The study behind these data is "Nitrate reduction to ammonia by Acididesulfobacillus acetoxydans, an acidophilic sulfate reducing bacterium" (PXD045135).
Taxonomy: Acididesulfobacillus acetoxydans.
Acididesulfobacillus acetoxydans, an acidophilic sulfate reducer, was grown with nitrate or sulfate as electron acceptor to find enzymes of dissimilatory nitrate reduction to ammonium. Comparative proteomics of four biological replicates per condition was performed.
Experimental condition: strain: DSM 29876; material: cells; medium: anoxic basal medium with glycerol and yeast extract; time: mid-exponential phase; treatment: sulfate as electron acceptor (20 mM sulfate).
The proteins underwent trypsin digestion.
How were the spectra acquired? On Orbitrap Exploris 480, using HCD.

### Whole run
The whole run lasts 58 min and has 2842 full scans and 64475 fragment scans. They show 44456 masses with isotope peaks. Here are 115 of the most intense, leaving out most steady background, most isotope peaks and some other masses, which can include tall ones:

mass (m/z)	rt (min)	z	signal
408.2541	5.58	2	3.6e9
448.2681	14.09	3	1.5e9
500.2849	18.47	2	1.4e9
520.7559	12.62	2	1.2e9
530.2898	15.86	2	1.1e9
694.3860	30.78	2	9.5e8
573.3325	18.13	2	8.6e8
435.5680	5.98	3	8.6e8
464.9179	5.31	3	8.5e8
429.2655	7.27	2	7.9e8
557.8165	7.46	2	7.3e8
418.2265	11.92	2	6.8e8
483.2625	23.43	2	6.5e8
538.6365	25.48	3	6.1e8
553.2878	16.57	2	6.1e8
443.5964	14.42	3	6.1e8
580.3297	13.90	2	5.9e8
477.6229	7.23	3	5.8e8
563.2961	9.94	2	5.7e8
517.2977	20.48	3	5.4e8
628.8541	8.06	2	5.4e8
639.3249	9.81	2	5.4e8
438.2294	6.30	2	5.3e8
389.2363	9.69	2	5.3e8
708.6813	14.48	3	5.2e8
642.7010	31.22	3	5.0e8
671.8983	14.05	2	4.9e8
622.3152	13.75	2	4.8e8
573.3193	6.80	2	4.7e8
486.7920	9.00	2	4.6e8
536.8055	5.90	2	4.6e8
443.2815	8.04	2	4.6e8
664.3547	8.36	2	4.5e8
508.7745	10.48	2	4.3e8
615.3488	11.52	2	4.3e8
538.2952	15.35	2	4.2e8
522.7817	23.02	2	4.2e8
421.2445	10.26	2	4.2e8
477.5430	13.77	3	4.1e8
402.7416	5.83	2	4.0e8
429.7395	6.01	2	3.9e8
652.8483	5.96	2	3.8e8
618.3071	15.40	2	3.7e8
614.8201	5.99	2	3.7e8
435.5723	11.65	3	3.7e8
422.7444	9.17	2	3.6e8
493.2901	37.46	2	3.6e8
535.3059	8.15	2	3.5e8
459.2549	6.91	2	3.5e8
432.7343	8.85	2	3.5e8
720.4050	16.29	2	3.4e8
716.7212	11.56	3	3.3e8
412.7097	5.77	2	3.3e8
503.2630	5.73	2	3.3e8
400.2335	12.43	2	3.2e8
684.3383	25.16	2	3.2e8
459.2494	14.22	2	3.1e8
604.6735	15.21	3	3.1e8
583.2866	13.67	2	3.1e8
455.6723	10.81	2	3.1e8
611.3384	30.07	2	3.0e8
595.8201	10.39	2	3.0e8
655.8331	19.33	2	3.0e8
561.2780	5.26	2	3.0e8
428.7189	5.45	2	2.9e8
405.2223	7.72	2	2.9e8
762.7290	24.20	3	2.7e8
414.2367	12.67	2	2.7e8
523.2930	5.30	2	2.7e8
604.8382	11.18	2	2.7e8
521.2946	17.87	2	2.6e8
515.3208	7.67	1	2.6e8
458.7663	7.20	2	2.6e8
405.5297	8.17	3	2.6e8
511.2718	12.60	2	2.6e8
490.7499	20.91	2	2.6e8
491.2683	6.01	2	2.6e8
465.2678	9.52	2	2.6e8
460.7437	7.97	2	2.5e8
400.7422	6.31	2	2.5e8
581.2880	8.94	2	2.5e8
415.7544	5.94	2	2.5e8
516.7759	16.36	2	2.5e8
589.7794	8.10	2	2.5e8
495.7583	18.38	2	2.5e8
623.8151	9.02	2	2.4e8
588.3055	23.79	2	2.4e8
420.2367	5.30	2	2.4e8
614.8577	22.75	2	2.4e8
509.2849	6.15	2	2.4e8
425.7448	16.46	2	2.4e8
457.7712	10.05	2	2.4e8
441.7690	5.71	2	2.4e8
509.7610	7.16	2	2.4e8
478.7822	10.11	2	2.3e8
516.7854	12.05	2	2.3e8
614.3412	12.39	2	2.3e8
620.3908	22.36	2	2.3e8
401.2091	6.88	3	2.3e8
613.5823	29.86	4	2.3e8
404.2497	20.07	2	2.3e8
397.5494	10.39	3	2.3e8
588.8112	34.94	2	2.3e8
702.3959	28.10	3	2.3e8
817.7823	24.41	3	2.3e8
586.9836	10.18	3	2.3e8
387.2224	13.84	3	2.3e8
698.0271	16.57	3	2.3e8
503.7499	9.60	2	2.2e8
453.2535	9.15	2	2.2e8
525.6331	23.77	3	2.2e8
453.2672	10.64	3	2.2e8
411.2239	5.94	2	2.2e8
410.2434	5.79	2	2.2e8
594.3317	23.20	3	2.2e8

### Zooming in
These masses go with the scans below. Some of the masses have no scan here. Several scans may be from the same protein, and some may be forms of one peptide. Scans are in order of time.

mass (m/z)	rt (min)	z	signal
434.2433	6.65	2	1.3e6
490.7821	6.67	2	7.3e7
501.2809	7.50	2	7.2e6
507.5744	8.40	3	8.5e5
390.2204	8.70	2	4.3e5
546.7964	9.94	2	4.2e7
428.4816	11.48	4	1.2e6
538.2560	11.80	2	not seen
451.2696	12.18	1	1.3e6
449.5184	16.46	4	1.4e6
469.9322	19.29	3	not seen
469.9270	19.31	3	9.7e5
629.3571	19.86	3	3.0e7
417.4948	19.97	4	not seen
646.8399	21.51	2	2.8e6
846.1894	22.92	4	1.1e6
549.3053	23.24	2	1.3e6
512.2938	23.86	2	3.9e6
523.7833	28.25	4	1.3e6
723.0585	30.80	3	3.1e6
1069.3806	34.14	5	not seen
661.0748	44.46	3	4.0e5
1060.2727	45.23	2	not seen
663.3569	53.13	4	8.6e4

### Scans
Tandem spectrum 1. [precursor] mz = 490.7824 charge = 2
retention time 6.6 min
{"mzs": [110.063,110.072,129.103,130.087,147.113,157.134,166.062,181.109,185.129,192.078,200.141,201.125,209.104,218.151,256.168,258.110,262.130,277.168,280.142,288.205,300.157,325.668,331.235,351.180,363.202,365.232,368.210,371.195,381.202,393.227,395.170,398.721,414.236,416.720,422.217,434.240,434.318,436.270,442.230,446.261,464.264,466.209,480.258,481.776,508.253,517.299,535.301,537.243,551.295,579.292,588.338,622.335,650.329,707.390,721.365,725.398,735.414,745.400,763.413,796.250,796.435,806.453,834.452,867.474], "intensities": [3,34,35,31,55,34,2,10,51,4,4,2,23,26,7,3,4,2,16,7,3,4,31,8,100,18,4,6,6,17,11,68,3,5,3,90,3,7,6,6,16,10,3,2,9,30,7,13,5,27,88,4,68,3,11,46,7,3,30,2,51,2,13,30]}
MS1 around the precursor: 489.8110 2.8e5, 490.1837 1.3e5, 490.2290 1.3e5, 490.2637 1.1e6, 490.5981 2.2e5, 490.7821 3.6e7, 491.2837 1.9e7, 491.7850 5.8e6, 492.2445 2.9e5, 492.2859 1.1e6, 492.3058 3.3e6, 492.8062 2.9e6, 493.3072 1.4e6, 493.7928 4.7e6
Peptide: IAAHAADLAK
Confidence: 0.99
Annotated peaks:
ion	m/z
Imm-H	110.072
y1-H2O	129.103
y1-NH3	130.087
y1	147.113
a2	157.134
int AH-CO	181.109
b2	185.129
y2-H2O	200.141
y2-NH3	201.125
int AH	209.104
y2	218.151
b3	256.168
int AAD	258.110
int AAH	280.142
int ADL	300.157
b7^2	325.668
y3	331.235
int AAHA	351.180
y7^2	363.202
a4	365.232
int AADL	371.195
b4	393.227
int HAAD	395.170
y8^2	398.721
y9^2	434.240
a5	436.270
y4	446.261
b5	464.264
p-H2O^2	481.776
y5	517.299
b6	535.301
y6	588.338
a7	622.335
b7	650.329
y7-H2O	707.390
y7	725.398
a8	735.414
b8-H2O	745.400
b8	763.413
y8	796.435
a9	806.453
b9	834.452
y9	867.474

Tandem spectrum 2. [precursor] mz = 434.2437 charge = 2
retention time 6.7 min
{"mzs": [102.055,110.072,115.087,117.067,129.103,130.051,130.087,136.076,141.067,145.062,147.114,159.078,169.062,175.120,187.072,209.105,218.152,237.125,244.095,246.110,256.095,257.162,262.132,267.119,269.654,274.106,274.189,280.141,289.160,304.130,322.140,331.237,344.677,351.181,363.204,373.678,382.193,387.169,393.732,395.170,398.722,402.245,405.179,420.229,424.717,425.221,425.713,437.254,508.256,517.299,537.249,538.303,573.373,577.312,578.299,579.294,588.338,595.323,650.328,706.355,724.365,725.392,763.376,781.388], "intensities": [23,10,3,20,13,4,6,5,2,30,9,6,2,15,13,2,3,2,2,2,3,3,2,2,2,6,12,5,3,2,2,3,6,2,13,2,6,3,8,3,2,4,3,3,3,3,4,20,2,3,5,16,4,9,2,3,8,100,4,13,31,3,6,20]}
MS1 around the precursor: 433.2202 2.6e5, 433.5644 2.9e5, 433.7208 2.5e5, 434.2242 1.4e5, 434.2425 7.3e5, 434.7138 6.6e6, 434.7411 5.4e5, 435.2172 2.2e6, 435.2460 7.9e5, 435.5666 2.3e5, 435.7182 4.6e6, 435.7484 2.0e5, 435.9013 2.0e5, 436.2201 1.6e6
Compared with scan 1, this peptide measures about 113.08 Da lighter. The two peak together, so the shorter may have broken off the longer in the ion source. Recurring here: that scan's y1, y2, y3, y5, y6, y7, y7^2 and y8^2. Shifted by that mass: that scan's b5 to 351.181 (b4 here), b7 to 537.249 (b6 here), b8 to 650.328 (b7 here).
Peptide: AAHAADLAK
Confidence: 0.90
Annotated peaks:
ion	m/z
Imm-H	110.072
a2	115.087
y1-H2O	129.103
y1-NH3	130.087
y1	147.114
y2	218.152
b3-H2O	262.132
b3	280.141
y3	331.237
b4	351.181
y7^2	363.204
y8^2	398.722
y5	517.299
b6	537.249
y6	588.338
b7	650.328
y7	725.392

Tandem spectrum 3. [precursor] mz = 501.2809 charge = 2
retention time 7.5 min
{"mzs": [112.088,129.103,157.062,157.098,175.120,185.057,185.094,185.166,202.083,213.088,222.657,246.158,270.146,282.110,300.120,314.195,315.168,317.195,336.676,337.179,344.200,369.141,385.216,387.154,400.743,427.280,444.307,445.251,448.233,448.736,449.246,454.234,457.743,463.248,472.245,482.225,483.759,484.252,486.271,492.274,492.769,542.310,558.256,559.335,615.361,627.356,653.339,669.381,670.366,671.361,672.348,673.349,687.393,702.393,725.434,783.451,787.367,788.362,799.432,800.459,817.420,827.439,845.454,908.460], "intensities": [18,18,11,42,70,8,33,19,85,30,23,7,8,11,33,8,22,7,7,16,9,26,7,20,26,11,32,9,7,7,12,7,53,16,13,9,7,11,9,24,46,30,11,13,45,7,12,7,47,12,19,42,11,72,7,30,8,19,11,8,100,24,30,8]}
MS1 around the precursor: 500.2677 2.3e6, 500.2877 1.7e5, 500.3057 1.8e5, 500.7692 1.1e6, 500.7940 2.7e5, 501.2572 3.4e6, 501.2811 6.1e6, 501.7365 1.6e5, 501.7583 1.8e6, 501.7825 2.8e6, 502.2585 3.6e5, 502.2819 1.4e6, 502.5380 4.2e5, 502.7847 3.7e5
Peptide: SNLQDIRR
Confidence: 0.99
Annotated peaks:
ion	m/z
Imm-R-NH3	112.088
y1	175.120
b2-NH3	185.057
b2	202.083
y2-NH3	314.195
b3	315.168
y5^2	344.200
y6^2	400.743
y3-NH3	427.280
y3	444.307
p-H2O^2	492.274
p-NH3^2	492.769
y4-NH3	542.310
b5	558.256
y4	559.335
y5-H2O	669.381
y5-NH3	670.366
y5	687.393
y6-NH3	783.451
b7	827.439
Another precursor seems to contribute: SPDSIGQAAR [z=2] - b2 185.094, y2 246.158, b3 300.120, y3 317.195, b4 387.154, y4 445.251, y6 615.361, y7 702.393, y8 817.420

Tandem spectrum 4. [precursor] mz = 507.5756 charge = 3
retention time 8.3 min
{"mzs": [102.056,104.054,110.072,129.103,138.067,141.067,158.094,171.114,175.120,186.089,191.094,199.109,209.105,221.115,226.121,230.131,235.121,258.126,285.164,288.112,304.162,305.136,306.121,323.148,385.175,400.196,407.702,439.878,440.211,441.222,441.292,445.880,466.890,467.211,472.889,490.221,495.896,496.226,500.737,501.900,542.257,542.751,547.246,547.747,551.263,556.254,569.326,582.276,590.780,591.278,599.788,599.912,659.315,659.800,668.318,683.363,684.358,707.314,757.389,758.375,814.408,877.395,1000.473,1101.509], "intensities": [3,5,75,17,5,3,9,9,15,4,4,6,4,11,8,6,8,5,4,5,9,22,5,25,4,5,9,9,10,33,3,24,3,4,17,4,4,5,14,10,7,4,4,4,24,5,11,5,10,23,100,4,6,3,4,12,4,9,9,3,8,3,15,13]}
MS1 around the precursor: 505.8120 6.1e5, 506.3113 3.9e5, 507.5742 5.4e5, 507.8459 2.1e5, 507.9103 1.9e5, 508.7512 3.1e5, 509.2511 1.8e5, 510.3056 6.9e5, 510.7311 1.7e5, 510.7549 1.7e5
Peptide: NAHPTGEMNKHER
Confidence: 0.99
Annotated peaks:
ion	m/z
Imm-E	102.056
Imm-M	104.054
Imm-H	110.072
a2	158.094
int PT-CO	171.114
y1	175.120
b2	186.089
int PT	199.109
int AH	209.105
y3^2	221.115
int HP	235.121
y4^2	285.164
y2	304.162
b3-H2O	305.136
b3-NH3	306.121
b3	323.148
int PTGE	385.175
y10^3	400.196
y6^2	407.702
y3	441.222
y11^3	445.880
y8^2	500.737
p-NH3^3	501.900
y9-H2O^2	542.257
y9-NH3^2	542.751
y9^2	551.263
y4	569.326
y10-H2O^2	590.780
y10-NH3^2	591.278
y10^2	599.788
y11-H2O^2	659.315
y11-NH3^2	659.800
y11^2	668.318
y5	683.363
b7	707.314
y6	814.408
y8	1000.473
y9	1101.509

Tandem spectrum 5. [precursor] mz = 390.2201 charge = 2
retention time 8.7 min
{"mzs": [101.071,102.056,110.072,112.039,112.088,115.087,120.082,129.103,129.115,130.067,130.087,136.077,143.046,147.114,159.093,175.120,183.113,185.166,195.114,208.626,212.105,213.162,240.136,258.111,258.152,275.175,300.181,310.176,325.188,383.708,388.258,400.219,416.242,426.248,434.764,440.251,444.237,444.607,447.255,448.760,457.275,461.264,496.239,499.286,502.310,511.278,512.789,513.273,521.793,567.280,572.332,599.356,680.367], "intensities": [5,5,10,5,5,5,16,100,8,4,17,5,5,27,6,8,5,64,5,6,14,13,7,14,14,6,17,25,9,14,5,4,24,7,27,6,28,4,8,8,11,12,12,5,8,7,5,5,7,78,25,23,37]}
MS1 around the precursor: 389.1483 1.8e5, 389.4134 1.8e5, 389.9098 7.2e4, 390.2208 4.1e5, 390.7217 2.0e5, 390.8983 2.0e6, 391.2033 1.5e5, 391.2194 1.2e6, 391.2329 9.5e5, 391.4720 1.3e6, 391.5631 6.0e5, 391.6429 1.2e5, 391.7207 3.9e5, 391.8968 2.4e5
Peptide: VLAGEYK
Confidence: 0.99
Annotated peaks:
ion	m/z
Imm-E	102.056
y1-H2O	129.103
y1-NH3	130.087
Imm-Y	136.077
y1	147.114
a2	185.166
b2	213.162
int AGE	258.111
y2	310.176
y4	496.239
y5	567.280
y6	680.367
Another precursor seems to contribute: RTWKPNLQK [z=3] - y2 275.175, y3 388.258, b3 444.237, b4 572.332, y5 599.356

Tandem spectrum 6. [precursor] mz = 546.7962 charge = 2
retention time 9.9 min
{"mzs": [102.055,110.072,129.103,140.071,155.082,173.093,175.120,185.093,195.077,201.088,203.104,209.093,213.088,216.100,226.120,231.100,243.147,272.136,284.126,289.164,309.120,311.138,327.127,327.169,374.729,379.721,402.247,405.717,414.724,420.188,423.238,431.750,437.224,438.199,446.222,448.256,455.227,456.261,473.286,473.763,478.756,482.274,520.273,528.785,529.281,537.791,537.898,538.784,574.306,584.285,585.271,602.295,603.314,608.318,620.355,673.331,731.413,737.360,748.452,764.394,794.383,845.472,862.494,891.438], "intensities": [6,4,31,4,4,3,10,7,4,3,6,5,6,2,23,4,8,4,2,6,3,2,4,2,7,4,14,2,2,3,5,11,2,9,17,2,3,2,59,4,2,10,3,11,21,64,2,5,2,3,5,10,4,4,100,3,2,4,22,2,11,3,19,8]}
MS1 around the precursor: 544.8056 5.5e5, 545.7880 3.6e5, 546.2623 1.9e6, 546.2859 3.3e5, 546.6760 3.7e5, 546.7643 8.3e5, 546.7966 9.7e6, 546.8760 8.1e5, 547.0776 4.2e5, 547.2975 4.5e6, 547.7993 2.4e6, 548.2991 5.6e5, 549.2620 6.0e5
Peptide: ETNKFALNR
Confidence: 0.99
Annotated peaks:
ion	m/z
a1	102.055
y1	175.120
a2	203.104
b2-H2O	213.088
int TN	216.100
b2	231.100
int NK	243.147
y2-NH3	272.136
y2	289.164
y6^2	374.729
y3	402.247
y7-NH3^2	423.238
y7^2	431.750
b4-H2O	455.227
y4-NH3	456.261
y4	473.286
y8-NH3^2	473.763
y8^2	482.274
p-H2O^2	537.791
b5-H2O	602.295
y5	620.355
b6-H2O	673.331
y6	748.452
y7-NH3	845.472
y7	862.494
Another precursor seems to contribute: AEPGEGVNYR [z=2] - b2 201.088, y5 608.318, y6 737.360, y7 794.383, y8 891.438

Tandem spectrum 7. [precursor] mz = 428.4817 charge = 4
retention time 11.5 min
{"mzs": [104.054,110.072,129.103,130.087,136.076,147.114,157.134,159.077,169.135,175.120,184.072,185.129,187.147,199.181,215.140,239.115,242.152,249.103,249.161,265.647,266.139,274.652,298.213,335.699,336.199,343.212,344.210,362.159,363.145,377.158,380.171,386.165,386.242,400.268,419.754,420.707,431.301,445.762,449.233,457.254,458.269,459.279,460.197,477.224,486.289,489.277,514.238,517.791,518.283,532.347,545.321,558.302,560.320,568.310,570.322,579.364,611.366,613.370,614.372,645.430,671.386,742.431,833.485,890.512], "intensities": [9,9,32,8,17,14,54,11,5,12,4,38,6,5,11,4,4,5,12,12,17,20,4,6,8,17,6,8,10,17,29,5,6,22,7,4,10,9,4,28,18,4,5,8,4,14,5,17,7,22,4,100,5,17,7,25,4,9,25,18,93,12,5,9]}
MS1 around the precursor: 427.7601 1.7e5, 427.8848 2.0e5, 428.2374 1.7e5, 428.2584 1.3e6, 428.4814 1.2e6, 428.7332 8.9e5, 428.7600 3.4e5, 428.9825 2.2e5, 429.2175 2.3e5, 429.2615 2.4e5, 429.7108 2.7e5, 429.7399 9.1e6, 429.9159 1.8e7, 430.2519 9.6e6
Peptide: QHNPVTGSGGMLTGKVK
Confidence: 0.99
Annotated peaks:
ion	m/z
Imm-M	104.054
Imm-H	110.072
y1-H2O	129.103
y1-NH3	130.087
y1	147.114
b4^2	239.115
b3-H2O	362.159
b3-NH3	363.145
b3	380.171
int TGKV	386.242
y4	431.301
y9^2	445.762
b4-NH3	460.197
b4	477.224
y10^2	489.277
y11^2	517.791
y5	532.347
y12^2	568.310
y6	645.430
y8	833.485
y9	890.512

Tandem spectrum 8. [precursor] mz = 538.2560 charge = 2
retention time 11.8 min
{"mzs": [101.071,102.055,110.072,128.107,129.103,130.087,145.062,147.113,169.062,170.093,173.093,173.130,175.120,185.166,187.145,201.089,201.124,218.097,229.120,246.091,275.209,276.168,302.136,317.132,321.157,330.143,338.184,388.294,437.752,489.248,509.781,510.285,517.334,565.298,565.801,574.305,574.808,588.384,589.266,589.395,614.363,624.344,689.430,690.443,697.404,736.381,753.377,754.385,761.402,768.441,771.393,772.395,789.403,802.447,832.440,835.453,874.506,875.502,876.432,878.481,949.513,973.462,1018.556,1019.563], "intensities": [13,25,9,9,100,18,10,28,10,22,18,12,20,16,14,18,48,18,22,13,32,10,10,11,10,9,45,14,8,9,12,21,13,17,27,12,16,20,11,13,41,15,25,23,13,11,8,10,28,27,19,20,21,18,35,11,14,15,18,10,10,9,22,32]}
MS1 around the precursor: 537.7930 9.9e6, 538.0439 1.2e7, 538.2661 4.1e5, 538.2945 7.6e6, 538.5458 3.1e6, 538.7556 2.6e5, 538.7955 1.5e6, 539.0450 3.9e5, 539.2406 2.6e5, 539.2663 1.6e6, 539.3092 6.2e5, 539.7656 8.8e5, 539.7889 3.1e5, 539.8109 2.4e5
Peptide: no confident match

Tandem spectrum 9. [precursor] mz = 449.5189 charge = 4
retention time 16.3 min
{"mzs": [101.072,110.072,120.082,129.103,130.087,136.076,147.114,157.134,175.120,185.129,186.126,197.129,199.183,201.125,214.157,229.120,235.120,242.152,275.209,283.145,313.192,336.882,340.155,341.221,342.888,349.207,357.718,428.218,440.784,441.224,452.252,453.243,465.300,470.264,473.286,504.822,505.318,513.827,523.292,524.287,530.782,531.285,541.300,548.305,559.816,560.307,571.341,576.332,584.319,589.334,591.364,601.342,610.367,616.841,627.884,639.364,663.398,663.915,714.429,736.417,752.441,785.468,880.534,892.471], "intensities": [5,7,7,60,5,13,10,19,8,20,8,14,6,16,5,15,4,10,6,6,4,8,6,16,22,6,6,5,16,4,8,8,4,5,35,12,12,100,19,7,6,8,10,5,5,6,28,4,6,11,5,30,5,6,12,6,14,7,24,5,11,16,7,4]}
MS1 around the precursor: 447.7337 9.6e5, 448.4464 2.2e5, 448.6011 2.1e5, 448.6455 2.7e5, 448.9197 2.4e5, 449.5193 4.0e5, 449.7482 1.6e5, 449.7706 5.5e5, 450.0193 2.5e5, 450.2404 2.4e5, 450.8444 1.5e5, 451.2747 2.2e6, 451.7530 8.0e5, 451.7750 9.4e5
Peptide: QIDLAIDPGRAEKIKK
Confidence: 0.99
Annotated peaks:
ion	m/z
a1	101.072
y1-H2O	129.103
y1-NH3	130.087
y1	147.114
a2	214.157
b2	242.152
y2	275.209
b3-NH3	340.155
y9^3	342.888
b4-H2O	452.252
b4-NH3	453.243
y8^2	465.300
b4	470.264
y9-H2O^2	504.822
y9-NH3^2	505.318
y9^2	513.827
b5-H2O	523.292
b10-H2O^2	531.285
b5	541.300
y10^2	571.341
y11^2	627.884
int PGRAEK	639.364
y12^2	663.398

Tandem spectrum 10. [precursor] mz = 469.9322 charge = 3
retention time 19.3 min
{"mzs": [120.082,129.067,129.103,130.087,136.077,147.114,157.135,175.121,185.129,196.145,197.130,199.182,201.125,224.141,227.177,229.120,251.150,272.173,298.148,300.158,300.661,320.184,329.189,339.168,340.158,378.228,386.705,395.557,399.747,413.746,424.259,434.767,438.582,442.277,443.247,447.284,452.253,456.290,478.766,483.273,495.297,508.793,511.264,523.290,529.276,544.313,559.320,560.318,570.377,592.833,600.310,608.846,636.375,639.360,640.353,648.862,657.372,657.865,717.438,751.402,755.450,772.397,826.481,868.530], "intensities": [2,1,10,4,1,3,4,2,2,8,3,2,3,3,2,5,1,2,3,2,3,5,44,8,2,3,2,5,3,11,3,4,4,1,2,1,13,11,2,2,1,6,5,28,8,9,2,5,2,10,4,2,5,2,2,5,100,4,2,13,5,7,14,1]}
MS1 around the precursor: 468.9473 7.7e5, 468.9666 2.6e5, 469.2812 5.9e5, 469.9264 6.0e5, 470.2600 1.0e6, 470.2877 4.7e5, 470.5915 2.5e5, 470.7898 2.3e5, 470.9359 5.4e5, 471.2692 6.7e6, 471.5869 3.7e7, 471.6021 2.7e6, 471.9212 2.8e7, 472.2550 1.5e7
Peptide: QID(-18.01)LAIDPGRAEK
Confidence: 0.85
Annotated peaks:
ion	m/z
y1-H2O	129.103
y1-NH3	130.087
y1	147.114
int LA-CO	157.135
int LA	185.129
int ID-CO	201.125
b2-H2O	224.141
int ID	229.120
int AID	300.158
y6-H2O^2	320.184
y6^2	329.189
b3	339.168
y7^2	386.705
a4	424.259
y8^2	443.247
b4	452.253
y9^2	478.766
a5	495.297
int PGRAE	511.264
b5	523.290
y5	560.318
b6	636.375
y6-H2O	639.360
y12^2	640.353
y6	657.372
b7	751.402
y7	772.397

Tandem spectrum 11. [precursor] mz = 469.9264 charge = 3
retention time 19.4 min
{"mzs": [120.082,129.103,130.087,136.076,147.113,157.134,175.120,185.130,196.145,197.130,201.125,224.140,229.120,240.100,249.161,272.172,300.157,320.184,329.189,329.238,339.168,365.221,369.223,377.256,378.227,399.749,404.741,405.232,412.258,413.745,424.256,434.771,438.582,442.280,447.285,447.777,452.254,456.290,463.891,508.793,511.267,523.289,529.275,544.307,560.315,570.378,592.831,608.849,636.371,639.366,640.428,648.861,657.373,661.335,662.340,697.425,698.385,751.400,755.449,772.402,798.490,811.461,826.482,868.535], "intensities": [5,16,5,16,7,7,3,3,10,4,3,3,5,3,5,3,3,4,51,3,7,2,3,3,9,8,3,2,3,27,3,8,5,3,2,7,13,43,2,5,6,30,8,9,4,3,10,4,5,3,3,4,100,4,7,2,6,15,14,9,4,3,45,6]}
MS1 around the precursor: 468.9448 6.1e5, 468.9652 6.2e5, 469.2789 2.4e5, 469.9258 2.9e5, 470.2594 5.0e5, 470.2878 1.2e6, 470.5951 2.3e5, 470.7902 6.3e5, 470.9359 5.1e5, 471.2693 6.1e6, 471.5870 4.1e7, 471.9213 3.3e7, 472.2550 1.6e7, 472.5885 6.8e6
Same precursor as scan 10 and at about the same time. Recurring here: that scan's b5, b6, b7, y1, y5, y6, y6^2 and y7.
Peptide: QID(-18.01)LAIDPGRAEK
Confidence: 0.75
Close rivals: QIDLAID(-18.01)PGRAEK (0.05)
These differ only in where the modification sits.
Annotated peaks (best match):
ion	m/z
y1-H2O	129.103
y1-NH3	130.087
y1	147.113
int LA-CO	157.134
int LA	185.130
int ID-CO	201.125
b2-H2O	224.140
int ID	229.120
int AID	300.157
y6-H2O^2	320.184
y6^2	329.189
b3	339.168
a4	424.256
b4	452.254
int PGRAE	511.267
b5	523.289
y5	560.315
b6	636.371
y6-H2O	639.366
y6	657.373
b7	751.400
y7	772.402

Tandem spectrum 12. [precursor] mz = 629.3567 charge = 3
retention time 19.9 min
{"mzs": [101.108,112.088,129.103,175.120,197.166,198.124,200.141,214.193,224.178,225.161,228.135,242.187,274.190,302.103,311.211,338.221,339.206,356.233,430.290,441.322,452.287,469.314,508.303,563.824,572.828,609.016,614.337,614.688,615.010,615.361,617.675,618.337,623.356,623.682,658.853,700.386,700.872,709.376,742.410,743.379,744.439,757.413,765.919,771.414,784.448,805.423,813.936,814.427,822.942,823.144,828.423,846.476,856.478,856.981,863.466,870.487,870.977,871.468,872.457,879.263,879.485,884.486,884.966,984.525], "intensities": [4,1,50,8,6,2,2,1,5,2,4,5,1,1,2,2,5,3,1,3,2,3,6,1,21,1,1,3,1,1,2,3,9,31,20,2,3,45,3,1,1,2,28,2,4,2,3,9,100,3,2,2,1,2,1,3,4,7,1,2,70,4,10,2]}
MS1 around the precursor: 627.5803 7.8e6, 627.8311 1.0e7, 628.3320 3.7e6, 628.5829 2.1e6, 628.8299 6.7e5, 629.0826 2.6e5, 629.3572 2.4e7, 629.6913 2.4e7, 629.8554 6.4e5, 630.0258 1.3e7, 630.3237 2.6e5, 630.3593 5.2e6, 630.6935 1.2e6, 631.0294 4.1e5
Peptide: unassigned

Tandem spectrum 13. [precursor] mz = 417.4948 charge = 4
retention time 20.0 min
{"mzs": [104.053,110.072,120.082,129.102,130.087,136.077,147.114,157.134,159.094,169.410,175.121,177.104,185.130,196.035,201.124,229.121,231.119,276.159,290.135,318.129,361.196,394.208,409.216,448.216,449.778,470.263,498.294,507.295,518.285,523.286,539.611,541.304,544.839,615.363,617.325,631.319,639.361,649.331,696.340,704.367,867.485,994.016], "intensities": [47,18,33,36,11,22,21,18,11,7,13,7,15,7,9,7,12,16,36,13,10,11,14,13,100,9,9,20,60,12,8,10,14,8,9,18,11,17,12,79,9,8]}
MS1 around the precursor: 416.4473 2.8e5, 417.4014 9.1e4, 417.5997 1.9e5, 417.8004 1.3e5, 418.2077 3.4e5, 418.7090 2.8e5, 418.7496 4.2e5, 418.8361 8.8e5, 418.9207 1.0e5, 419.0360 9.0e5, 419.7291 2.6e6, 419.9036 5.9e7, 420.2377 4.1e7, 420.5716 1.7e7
Compared with scan 9, the neutral mass is about 128.10 Da lighter. Shared peaks include that scan's b4, b5 and y1. Moved by the same mass, divided by the ion's charge: scan 9's y9^2 to 449.778 (y8^2 here), y10^2 to 507.295 (y9^2 here).
Peptide: QIDLAIDPGRAEKIK
Confidence: 0.90
Annotated peaks:
ion	m/z
y1-H2O	129.102
y1-NH3	130.087
y1	147.114
y8^2	449.778
b4	470.263
y9-H2O^2	498.294
y9^2	507.295
b5-H2O	523.286
b5	541.304
int PGRAEK	639.361

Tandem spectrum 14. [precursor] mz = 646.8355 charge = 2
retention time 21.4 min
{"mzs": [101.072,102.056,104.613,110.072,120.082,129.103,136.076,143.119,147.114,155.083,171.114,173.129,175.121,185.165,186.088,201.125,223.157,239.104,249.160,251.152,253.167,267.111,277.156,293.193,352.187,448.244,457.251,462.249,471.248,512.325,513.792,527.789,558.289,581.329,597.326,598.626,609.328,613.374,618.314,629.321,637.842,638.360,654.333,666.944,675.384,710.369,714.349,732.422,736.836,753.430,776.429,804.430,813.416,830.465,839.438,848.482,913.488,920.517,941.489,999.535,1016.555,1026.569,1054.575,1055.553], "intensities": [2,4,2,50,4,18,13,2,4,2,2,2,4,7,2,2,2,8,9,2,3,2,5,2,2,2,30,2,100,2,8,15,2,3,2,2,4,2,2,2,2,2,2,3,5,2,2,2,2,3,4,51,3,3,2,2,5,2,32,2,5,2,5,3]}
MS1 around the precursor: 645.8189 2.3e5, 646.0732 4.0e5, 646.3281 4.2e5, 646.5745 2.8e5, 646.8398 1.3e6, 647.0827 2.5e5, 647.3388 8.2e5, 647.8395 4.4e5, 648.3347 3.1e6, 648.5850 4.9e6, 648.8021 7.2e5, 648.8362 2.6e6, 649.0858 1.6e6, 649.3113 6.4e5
Peptide: LRELYEHIYG
Confidence: 0.99
Annotated peaks:
ion	m/z
Imm-E	102.056
Imm-H	110.072
Imm-Y	136.076
int HI-CO	223.157
y2	239.104
int LY-CO	249.160
int HI	251.152
b2-NH3	253.167
int EH	267.111
int LY	277.156
y3	352.187
b7-H2O^2	462.249
b7^2	471.248
b4	512.325
b8^2	527.789
b9^2	609.328
p-H2O^2	637.842
b5	675.384
b6	804.430
a7	913.488
b7	941.489
b8	1054.575

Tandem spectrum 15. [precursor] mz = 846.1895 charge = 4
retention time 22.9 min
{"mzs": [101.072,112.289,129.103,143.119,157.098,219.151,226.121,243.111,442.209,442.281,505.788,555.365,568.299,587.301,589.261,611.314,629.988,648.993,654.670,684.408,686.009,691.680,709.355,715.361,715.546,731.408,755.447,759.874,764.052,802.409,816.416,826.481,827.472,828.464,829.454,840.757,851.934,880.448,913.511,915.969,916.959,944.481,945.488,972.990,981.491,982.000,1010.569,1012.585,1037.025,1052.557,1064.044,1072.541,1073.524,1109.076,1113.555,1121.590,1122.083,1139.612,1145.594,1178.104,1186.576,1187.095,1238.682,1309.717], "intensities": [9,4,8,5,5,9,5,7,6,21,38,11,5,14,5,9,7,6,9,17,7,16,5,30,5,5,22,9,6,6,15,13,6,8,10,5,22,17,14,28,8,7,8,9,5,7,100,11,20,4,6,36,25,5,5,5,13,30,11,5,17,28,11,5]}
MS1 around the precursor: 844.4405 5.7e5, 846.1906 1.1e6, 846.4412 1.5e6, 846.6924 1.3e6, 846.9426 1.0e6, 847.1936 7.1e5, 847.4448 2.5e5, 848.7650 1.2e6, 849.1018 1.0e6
Peptide: PQSFEKPAHGSGPPTLAGAGGQAVEPSAAELPVAR
Confidence: 0.99
Annotated peaks:
ion	m/z
Imm-Q	101.072
b2	226.121
int GGQ	243.111
b4-H2O	442.209
y4	442.281
y10^2	505.788
y5	555.365
b17^3	568.299
b18^3	587.301
b5	589.261
b20^3	629.988
b21^3	648.993
y6	684.408
b22^3	691.680
b14^2	709.355
b23^3	715.361
y7	755.447
b15^2	759.874
b16^2	816.416
y8	826.481
b17^2	851.934
b18^2	880.448
y9	913.511
b19^2	915.969
b20^2	944.481
b21^2	972.990
y10	1010.569
b22^2	1037.025
b23^2	1072.541
b24-NH3^2	1113.555
y11-H2O	1121.590
b24^2	1122.083
y11	1139.612
b25^2	1186.576
y12	1238.682
y13	1309.717

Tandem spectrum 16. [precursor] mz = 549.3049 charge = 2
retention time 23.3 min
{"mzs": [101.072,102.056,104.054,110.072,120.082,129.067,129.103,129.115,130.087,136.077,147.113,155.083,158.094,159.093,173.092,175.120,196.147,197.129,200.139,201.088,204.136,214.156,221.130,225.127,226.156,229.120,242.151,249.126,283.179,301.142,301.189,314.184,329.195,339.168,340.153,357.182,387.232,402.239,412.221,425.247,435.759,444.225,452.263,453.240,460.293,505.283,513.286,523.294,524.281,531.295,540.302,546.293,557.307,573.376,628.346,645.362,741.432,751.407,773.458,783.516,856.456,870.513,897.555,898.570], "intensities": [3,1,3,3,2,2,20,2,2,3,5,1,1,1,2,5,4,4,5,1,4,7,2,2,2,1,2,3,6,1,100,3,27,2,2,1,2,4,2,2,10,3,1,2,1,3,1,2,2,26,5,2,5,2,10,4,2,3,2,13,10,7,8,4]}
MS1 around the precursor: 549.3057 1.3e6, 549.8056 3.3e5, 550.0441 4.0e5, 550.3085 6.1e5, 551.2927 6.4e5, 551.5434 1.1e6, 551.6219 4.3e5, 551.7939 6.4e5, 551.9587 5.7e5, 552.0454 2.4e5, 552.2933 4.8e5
Peptide: QIDLAIDPGR
Confidence: 0.99
Annotated peaks:
ion	m/z
a1	101.072
Imm-R	129.115
y1-NH3	158.094
y1	175.120
a2	214.156
b2-NH3	225.127
b2	242.151
y3	329.195
b3-H2O	339.168
b3-NH3	340.153
b3	357.182
y4	444.225
b4-NH3	453.240
b5-H2O	523.294
b5-NH3	524.281
p-H2O^2	540.302
y5	557.307
y6	628.346
y7	741.432
b7-H2O	751.407
y8	856.456

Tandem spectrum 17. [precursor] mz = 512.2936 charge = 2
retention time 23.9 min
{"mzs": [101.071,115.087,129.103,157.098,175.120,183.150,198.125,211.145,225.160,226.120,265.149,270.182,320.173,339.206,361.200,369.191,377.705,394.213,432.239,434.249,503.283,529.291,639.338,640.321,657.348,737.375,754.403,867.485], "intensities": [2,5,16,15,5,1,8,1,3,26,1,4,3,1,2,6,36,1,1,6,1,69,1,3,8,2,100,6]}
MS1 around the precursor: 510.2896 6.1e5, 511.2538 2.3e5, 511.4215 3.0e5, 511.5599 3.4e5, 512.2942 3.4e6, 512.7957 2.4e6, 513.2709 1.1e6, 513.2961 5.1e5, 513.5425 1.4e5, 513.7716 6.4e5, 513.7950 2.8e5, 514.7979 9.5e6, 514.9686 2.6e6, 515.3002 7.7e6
Peptide: GVLPQPAWR
Confidence: 0.99
Annotated peaks:
ion	m/z
Imm-Q	101.071
a2	129.103
b2	157.098
y1	175.120
int LP-CO	183.150
int PQ-CO	198.125
int LP	211.145
int PQ	226.120
y4^2	265.149
b3	270.182
int LPQ	339.206
y2	361.200
y6-NH3^2	369.191
y6^2	377.705
int PQPA	394.213
y3	432.239
y7^2	434.249
p-H2O^2	503.283
y4	529.291
y5-NH3	640.321
y5	657.348
y6-NH3	737.375
y6	754.403
y7	867.485

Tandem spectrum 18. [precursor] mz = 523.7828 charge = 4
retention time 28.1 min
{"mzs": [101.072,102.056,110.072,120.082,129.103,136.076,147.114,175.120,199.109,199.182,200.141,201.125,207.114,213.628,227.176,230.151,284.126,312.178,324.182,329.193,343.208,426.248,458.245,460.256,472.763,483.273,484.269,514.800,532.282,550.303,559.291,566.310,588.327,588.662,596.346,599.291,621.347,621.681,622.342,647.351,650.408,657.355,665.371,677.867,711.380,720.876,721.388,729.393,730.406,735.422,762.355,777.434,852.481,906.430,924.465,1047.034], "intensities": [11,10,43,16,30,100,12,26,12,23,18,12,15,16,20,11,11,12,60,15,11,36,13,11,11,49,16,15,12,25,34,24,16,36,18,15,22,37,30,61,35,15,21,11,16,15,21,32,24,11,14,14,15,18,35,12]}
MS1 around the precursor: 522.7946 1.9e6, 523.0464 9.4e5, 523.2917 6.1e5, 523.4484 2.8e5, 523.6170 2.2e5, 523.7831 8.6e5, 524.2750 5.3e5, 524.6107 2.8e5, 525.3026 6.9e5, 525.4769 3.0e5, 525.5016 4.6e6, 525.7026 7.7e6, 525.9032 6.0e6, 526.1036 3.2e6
Peptide: KVHAWIPIDGTYDLGPGPR
Confidence: 0.90
Annotated peaks:
ion	m/z
Imm-H	110.072
Imm-Y	136.076
y1	175.120
y4^2	213.628
y3	329.193
y4	426.248
y5	483.273
b10-H2O^2	550.303
y6	596.346
b5	622.342
y7	711.380
b6	735.422
y17-NH3^2	924.465

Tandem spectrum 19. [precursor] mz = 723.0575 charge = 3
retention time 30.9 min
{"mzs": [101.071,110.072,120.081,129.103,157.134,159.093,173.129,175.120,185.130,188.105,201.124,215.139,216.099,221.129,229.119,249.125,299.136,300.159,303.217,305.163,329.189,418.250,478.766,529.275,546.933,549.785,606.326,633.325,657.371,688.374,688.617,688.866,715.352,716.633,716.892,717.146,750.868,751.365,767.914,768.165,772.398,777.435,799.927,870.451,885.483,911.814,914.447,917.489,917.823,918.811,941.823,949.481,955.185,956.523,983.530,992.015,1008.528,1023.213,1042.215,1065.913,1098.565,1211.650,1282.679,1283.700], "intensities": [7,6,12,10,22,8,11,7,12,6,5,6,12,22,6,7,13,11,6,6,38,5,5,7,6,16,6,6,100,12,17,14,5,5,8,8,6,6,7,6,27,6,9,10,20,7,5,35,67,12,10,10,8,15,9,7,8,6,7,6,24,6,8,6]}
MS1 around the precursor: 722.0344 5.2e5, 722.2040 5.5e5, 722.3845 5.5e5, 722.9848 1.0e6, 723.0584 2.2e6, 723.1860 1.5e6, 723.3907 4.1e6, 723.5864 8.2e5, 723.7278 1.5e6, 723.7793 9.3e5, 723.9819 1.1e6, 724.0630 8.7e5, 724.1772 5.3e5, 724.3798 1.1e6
Compared with scan 10, the neutral mass is about 759.38 Da heavier. The peaks in common include that scan's y6, y6^2, y7 and y9^2. Shifted by that mass: scan 10's b3 to 1098.565 (b9 here), b4 to 1211.650 (b10 here), b5 to 1282.679 (b11 here).
Peptide: ALDWQKQIDLAIDPGRAEK
Confidence: 0.99
Annotated peaks:
ion	m/z
Imm-Q	101.071
y1-H2O	129.103
a2	157.134
Imm-W	159.093
b2	185.130
int LD-CO	201.124
int LD	229.119
b3	300.159
y6^2	329.189
y9^2	478.766
b9^2	549.785
b10^2	606.326
b11-NH3^2	633.325
y6	657.371
y7	772.398
y14^2	777.435
b7	870.451
y8	885.483
y9	956.523
b8	983.530
y17^2	992.015
b9	1098.565
b10	1211.650
b11	1282.679

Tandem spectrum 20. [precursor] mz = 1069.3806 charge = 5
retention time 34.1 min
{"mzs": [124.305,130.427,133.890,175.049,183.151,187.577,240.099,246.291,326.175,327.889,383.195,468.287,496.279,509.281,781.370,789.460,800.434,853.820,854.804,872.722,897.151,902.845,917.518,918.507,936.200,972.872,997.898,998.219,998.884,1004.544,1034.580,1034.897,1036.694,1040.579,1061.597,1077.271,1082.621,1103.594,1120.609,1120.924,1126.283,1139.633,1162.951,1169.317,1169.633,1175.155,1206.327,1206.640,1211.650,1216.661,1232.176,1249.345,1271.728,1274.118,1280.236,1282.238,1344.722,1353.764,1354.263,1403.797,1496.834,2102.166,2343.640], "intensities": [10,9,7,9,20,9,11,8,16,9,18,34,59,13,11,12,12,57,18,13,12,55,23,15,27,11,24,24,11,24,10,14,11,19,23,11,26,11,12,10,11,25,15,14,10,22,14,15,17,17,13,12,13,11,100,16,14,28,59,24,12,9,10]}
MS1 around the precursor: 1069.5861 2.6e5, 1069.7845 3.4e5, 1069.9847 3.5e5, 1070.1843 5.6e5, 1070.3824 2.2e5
Peptide: none found

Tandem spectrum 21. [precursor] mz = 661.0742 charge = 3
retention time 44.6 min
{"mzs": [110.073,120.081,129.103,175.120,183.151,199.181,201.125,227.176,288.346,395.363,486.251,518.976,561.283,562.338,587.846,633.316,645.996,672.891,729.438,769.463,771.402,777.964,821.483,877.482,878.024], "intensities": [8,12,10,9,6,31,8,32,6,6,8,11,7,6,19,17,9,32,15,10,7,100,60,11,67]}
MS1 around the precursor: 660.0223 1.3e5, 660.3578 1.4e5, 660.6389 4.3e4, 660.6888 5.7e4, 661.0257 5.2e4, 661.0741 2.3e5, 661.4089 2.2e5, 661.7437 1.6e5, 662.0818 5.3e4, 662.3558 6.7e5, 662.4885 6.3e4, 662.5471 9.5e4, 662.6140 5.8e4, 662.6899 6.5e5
Peptide: LLLSPLGLSAGPLFSALRR
Confidence: 0.90
Annotated peaks:
ion	m/z
Imm-F	120.081
y1	175.120
a2	199.181
int LS	201.125
b2	227.176
y11^2	587.846
y13^2	672.891
y14^2	729.438
y15-NH3^2	769.463
y15^2	777.964
y16^2	821.483
y17^2	878.024

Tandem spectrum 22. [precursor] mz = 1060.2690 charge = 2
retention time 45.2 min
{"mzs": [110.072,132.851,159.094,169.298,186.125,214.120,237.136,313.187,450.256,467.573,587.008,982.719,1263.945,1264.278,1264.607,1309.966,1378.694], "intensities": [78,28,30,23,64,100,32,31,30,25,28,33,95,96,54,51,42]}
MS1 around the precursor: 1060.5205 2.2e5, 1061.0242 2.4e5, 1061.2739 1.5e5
Peptide: no peptide assigned

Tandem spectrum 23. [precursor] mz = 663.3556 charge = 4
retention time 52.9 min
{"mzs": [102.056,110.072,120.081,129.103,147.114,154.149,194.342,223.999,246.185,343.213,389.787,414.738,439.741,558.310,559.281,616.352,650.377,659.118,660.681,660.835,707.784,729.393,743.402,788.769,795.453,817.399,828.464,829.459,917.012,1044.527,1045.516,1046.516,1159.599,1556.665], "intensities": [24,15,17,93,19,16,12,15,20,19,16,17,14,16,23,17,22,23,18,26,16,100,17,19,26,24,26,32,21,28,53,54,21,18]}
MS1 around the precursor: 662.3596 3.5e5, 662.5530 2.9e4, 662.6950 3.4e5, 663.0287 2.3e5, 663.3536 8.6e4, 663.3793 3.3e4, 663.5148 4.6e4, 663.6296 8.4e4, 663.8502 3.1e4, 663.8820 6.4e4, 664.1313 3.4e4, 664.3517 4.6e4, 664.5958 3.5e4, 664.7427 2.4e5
Peptide: none found

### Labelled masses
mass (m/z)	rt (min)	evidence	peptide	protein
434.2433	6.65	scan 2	AAHAADLAK	Phosphomethylpyrimidine synthase (A0A8S0WLQ3)
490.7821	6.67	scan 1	IAAHAADLAK	Phosphomethylpyrimidine synthase (A0A8S0WLQ3)
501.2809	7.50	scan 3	SNLQDIRR	histidine kinase (A0A8S0X5Q2)
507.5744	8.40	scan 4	NAHPTGEMNKHER	succinate dehydrogenase (A0A8S0WZ93)
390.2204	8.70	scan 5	VLAGEYK	nadK
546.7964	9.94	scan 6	ETNKFALNR	succinate dehydrogenase (A0A8S0WZ93)
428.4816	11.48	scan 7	QHNPVTGSGGMLTGKVK	L-erythro-3,5-diaminohexanoate dehydrogenase (A0A8S0XBM3)
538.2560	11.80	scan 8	unassigned	-
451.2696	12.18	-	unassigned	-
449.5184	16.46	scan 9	QIDLAIDPGRAEKIKK	Phosphomethylpyrimidine synthase (A0A8S0WLQ3)
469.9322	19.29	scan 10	QID(-18.01)LAIDPGRAEK	Phosphomethylpyrimidine synthase (A0A8S0WLQ3)
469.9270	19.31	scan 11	QID(-18.01)LAIDPGRAEK (uncertain)	Phosphomethylpyrimidine synthase (A0A8S0WLQ3), if the peptide is right
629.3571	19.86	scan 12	unassigned	-
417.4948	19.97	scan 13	QIDLAIDPGRAEKIK	Phosphomethylpyrimidine synthase (A0A8S0WLQ3)
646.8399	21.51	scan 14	LRELYEHIYG	L-erythro-3,5-diaminohexanoate dehydrogenase (A0A8S0XBM3)
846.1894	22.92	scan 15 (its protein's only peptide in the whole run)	PQSFEKPAHGSGPPTLAGAGGQAVEPSAAELPVAR	Glutathione transport system permease protein GsiD (A0A8S0XBC4) (rests on one peptide)
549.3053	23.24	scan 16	QIDLAIDPGR	Phosphomethylpyrimidine synthase (A0A8S0WLQ3)
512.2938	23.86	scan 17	GVLPQPAWR	L-erythro-3,5-diaminohexanoate dehydrogenase (A0A8S0XBM3)
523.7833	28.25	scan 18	KVHAWIPIDGTYDLGPGPR	succinate dehydrogenase (A0A8S0WZ93)
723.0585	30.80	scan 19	ALDWQKQIDLAIDPGRAEK	Phosphomethylpyrimidine synthase (A0A8S0WLQ3)
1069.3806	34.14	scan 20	unassigned	-
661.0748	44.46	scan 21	LLLSPLGLSAGPLFSALRR	CRISPR-associated protein, TM1812 family (A0A8S0VYA6)
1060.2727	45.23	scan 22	unassigned	-
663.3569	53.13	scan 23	unassigned	-

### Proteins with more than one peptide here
- Scans 1, 2, 9, 10, 13, 16 and 19: 7 peptides of Phosphomethylpyrimidine synthase (DEACI_0774, A0A8S0WLQ3). These scans cover residues 351-360 and 378-399 of its 432 residues. Scan 11 may belong here too.
- Scans 4, 6 and 18: 3 peptides of succinate dehydrogenase (DEACI_2531, A0A8S0WZ93). These scans cover residues 122-140, 187-199 and 238-246 of its 250 residues.
- Scans 7, 14 and 17: 3 peptides of L-erythro-3,5-diaminohexanoate dehydrogenase (DEACI_2072, A0A8S0XBM3). These scans cover residues 17-25, 80-96 and 343-352 of its 352 residues.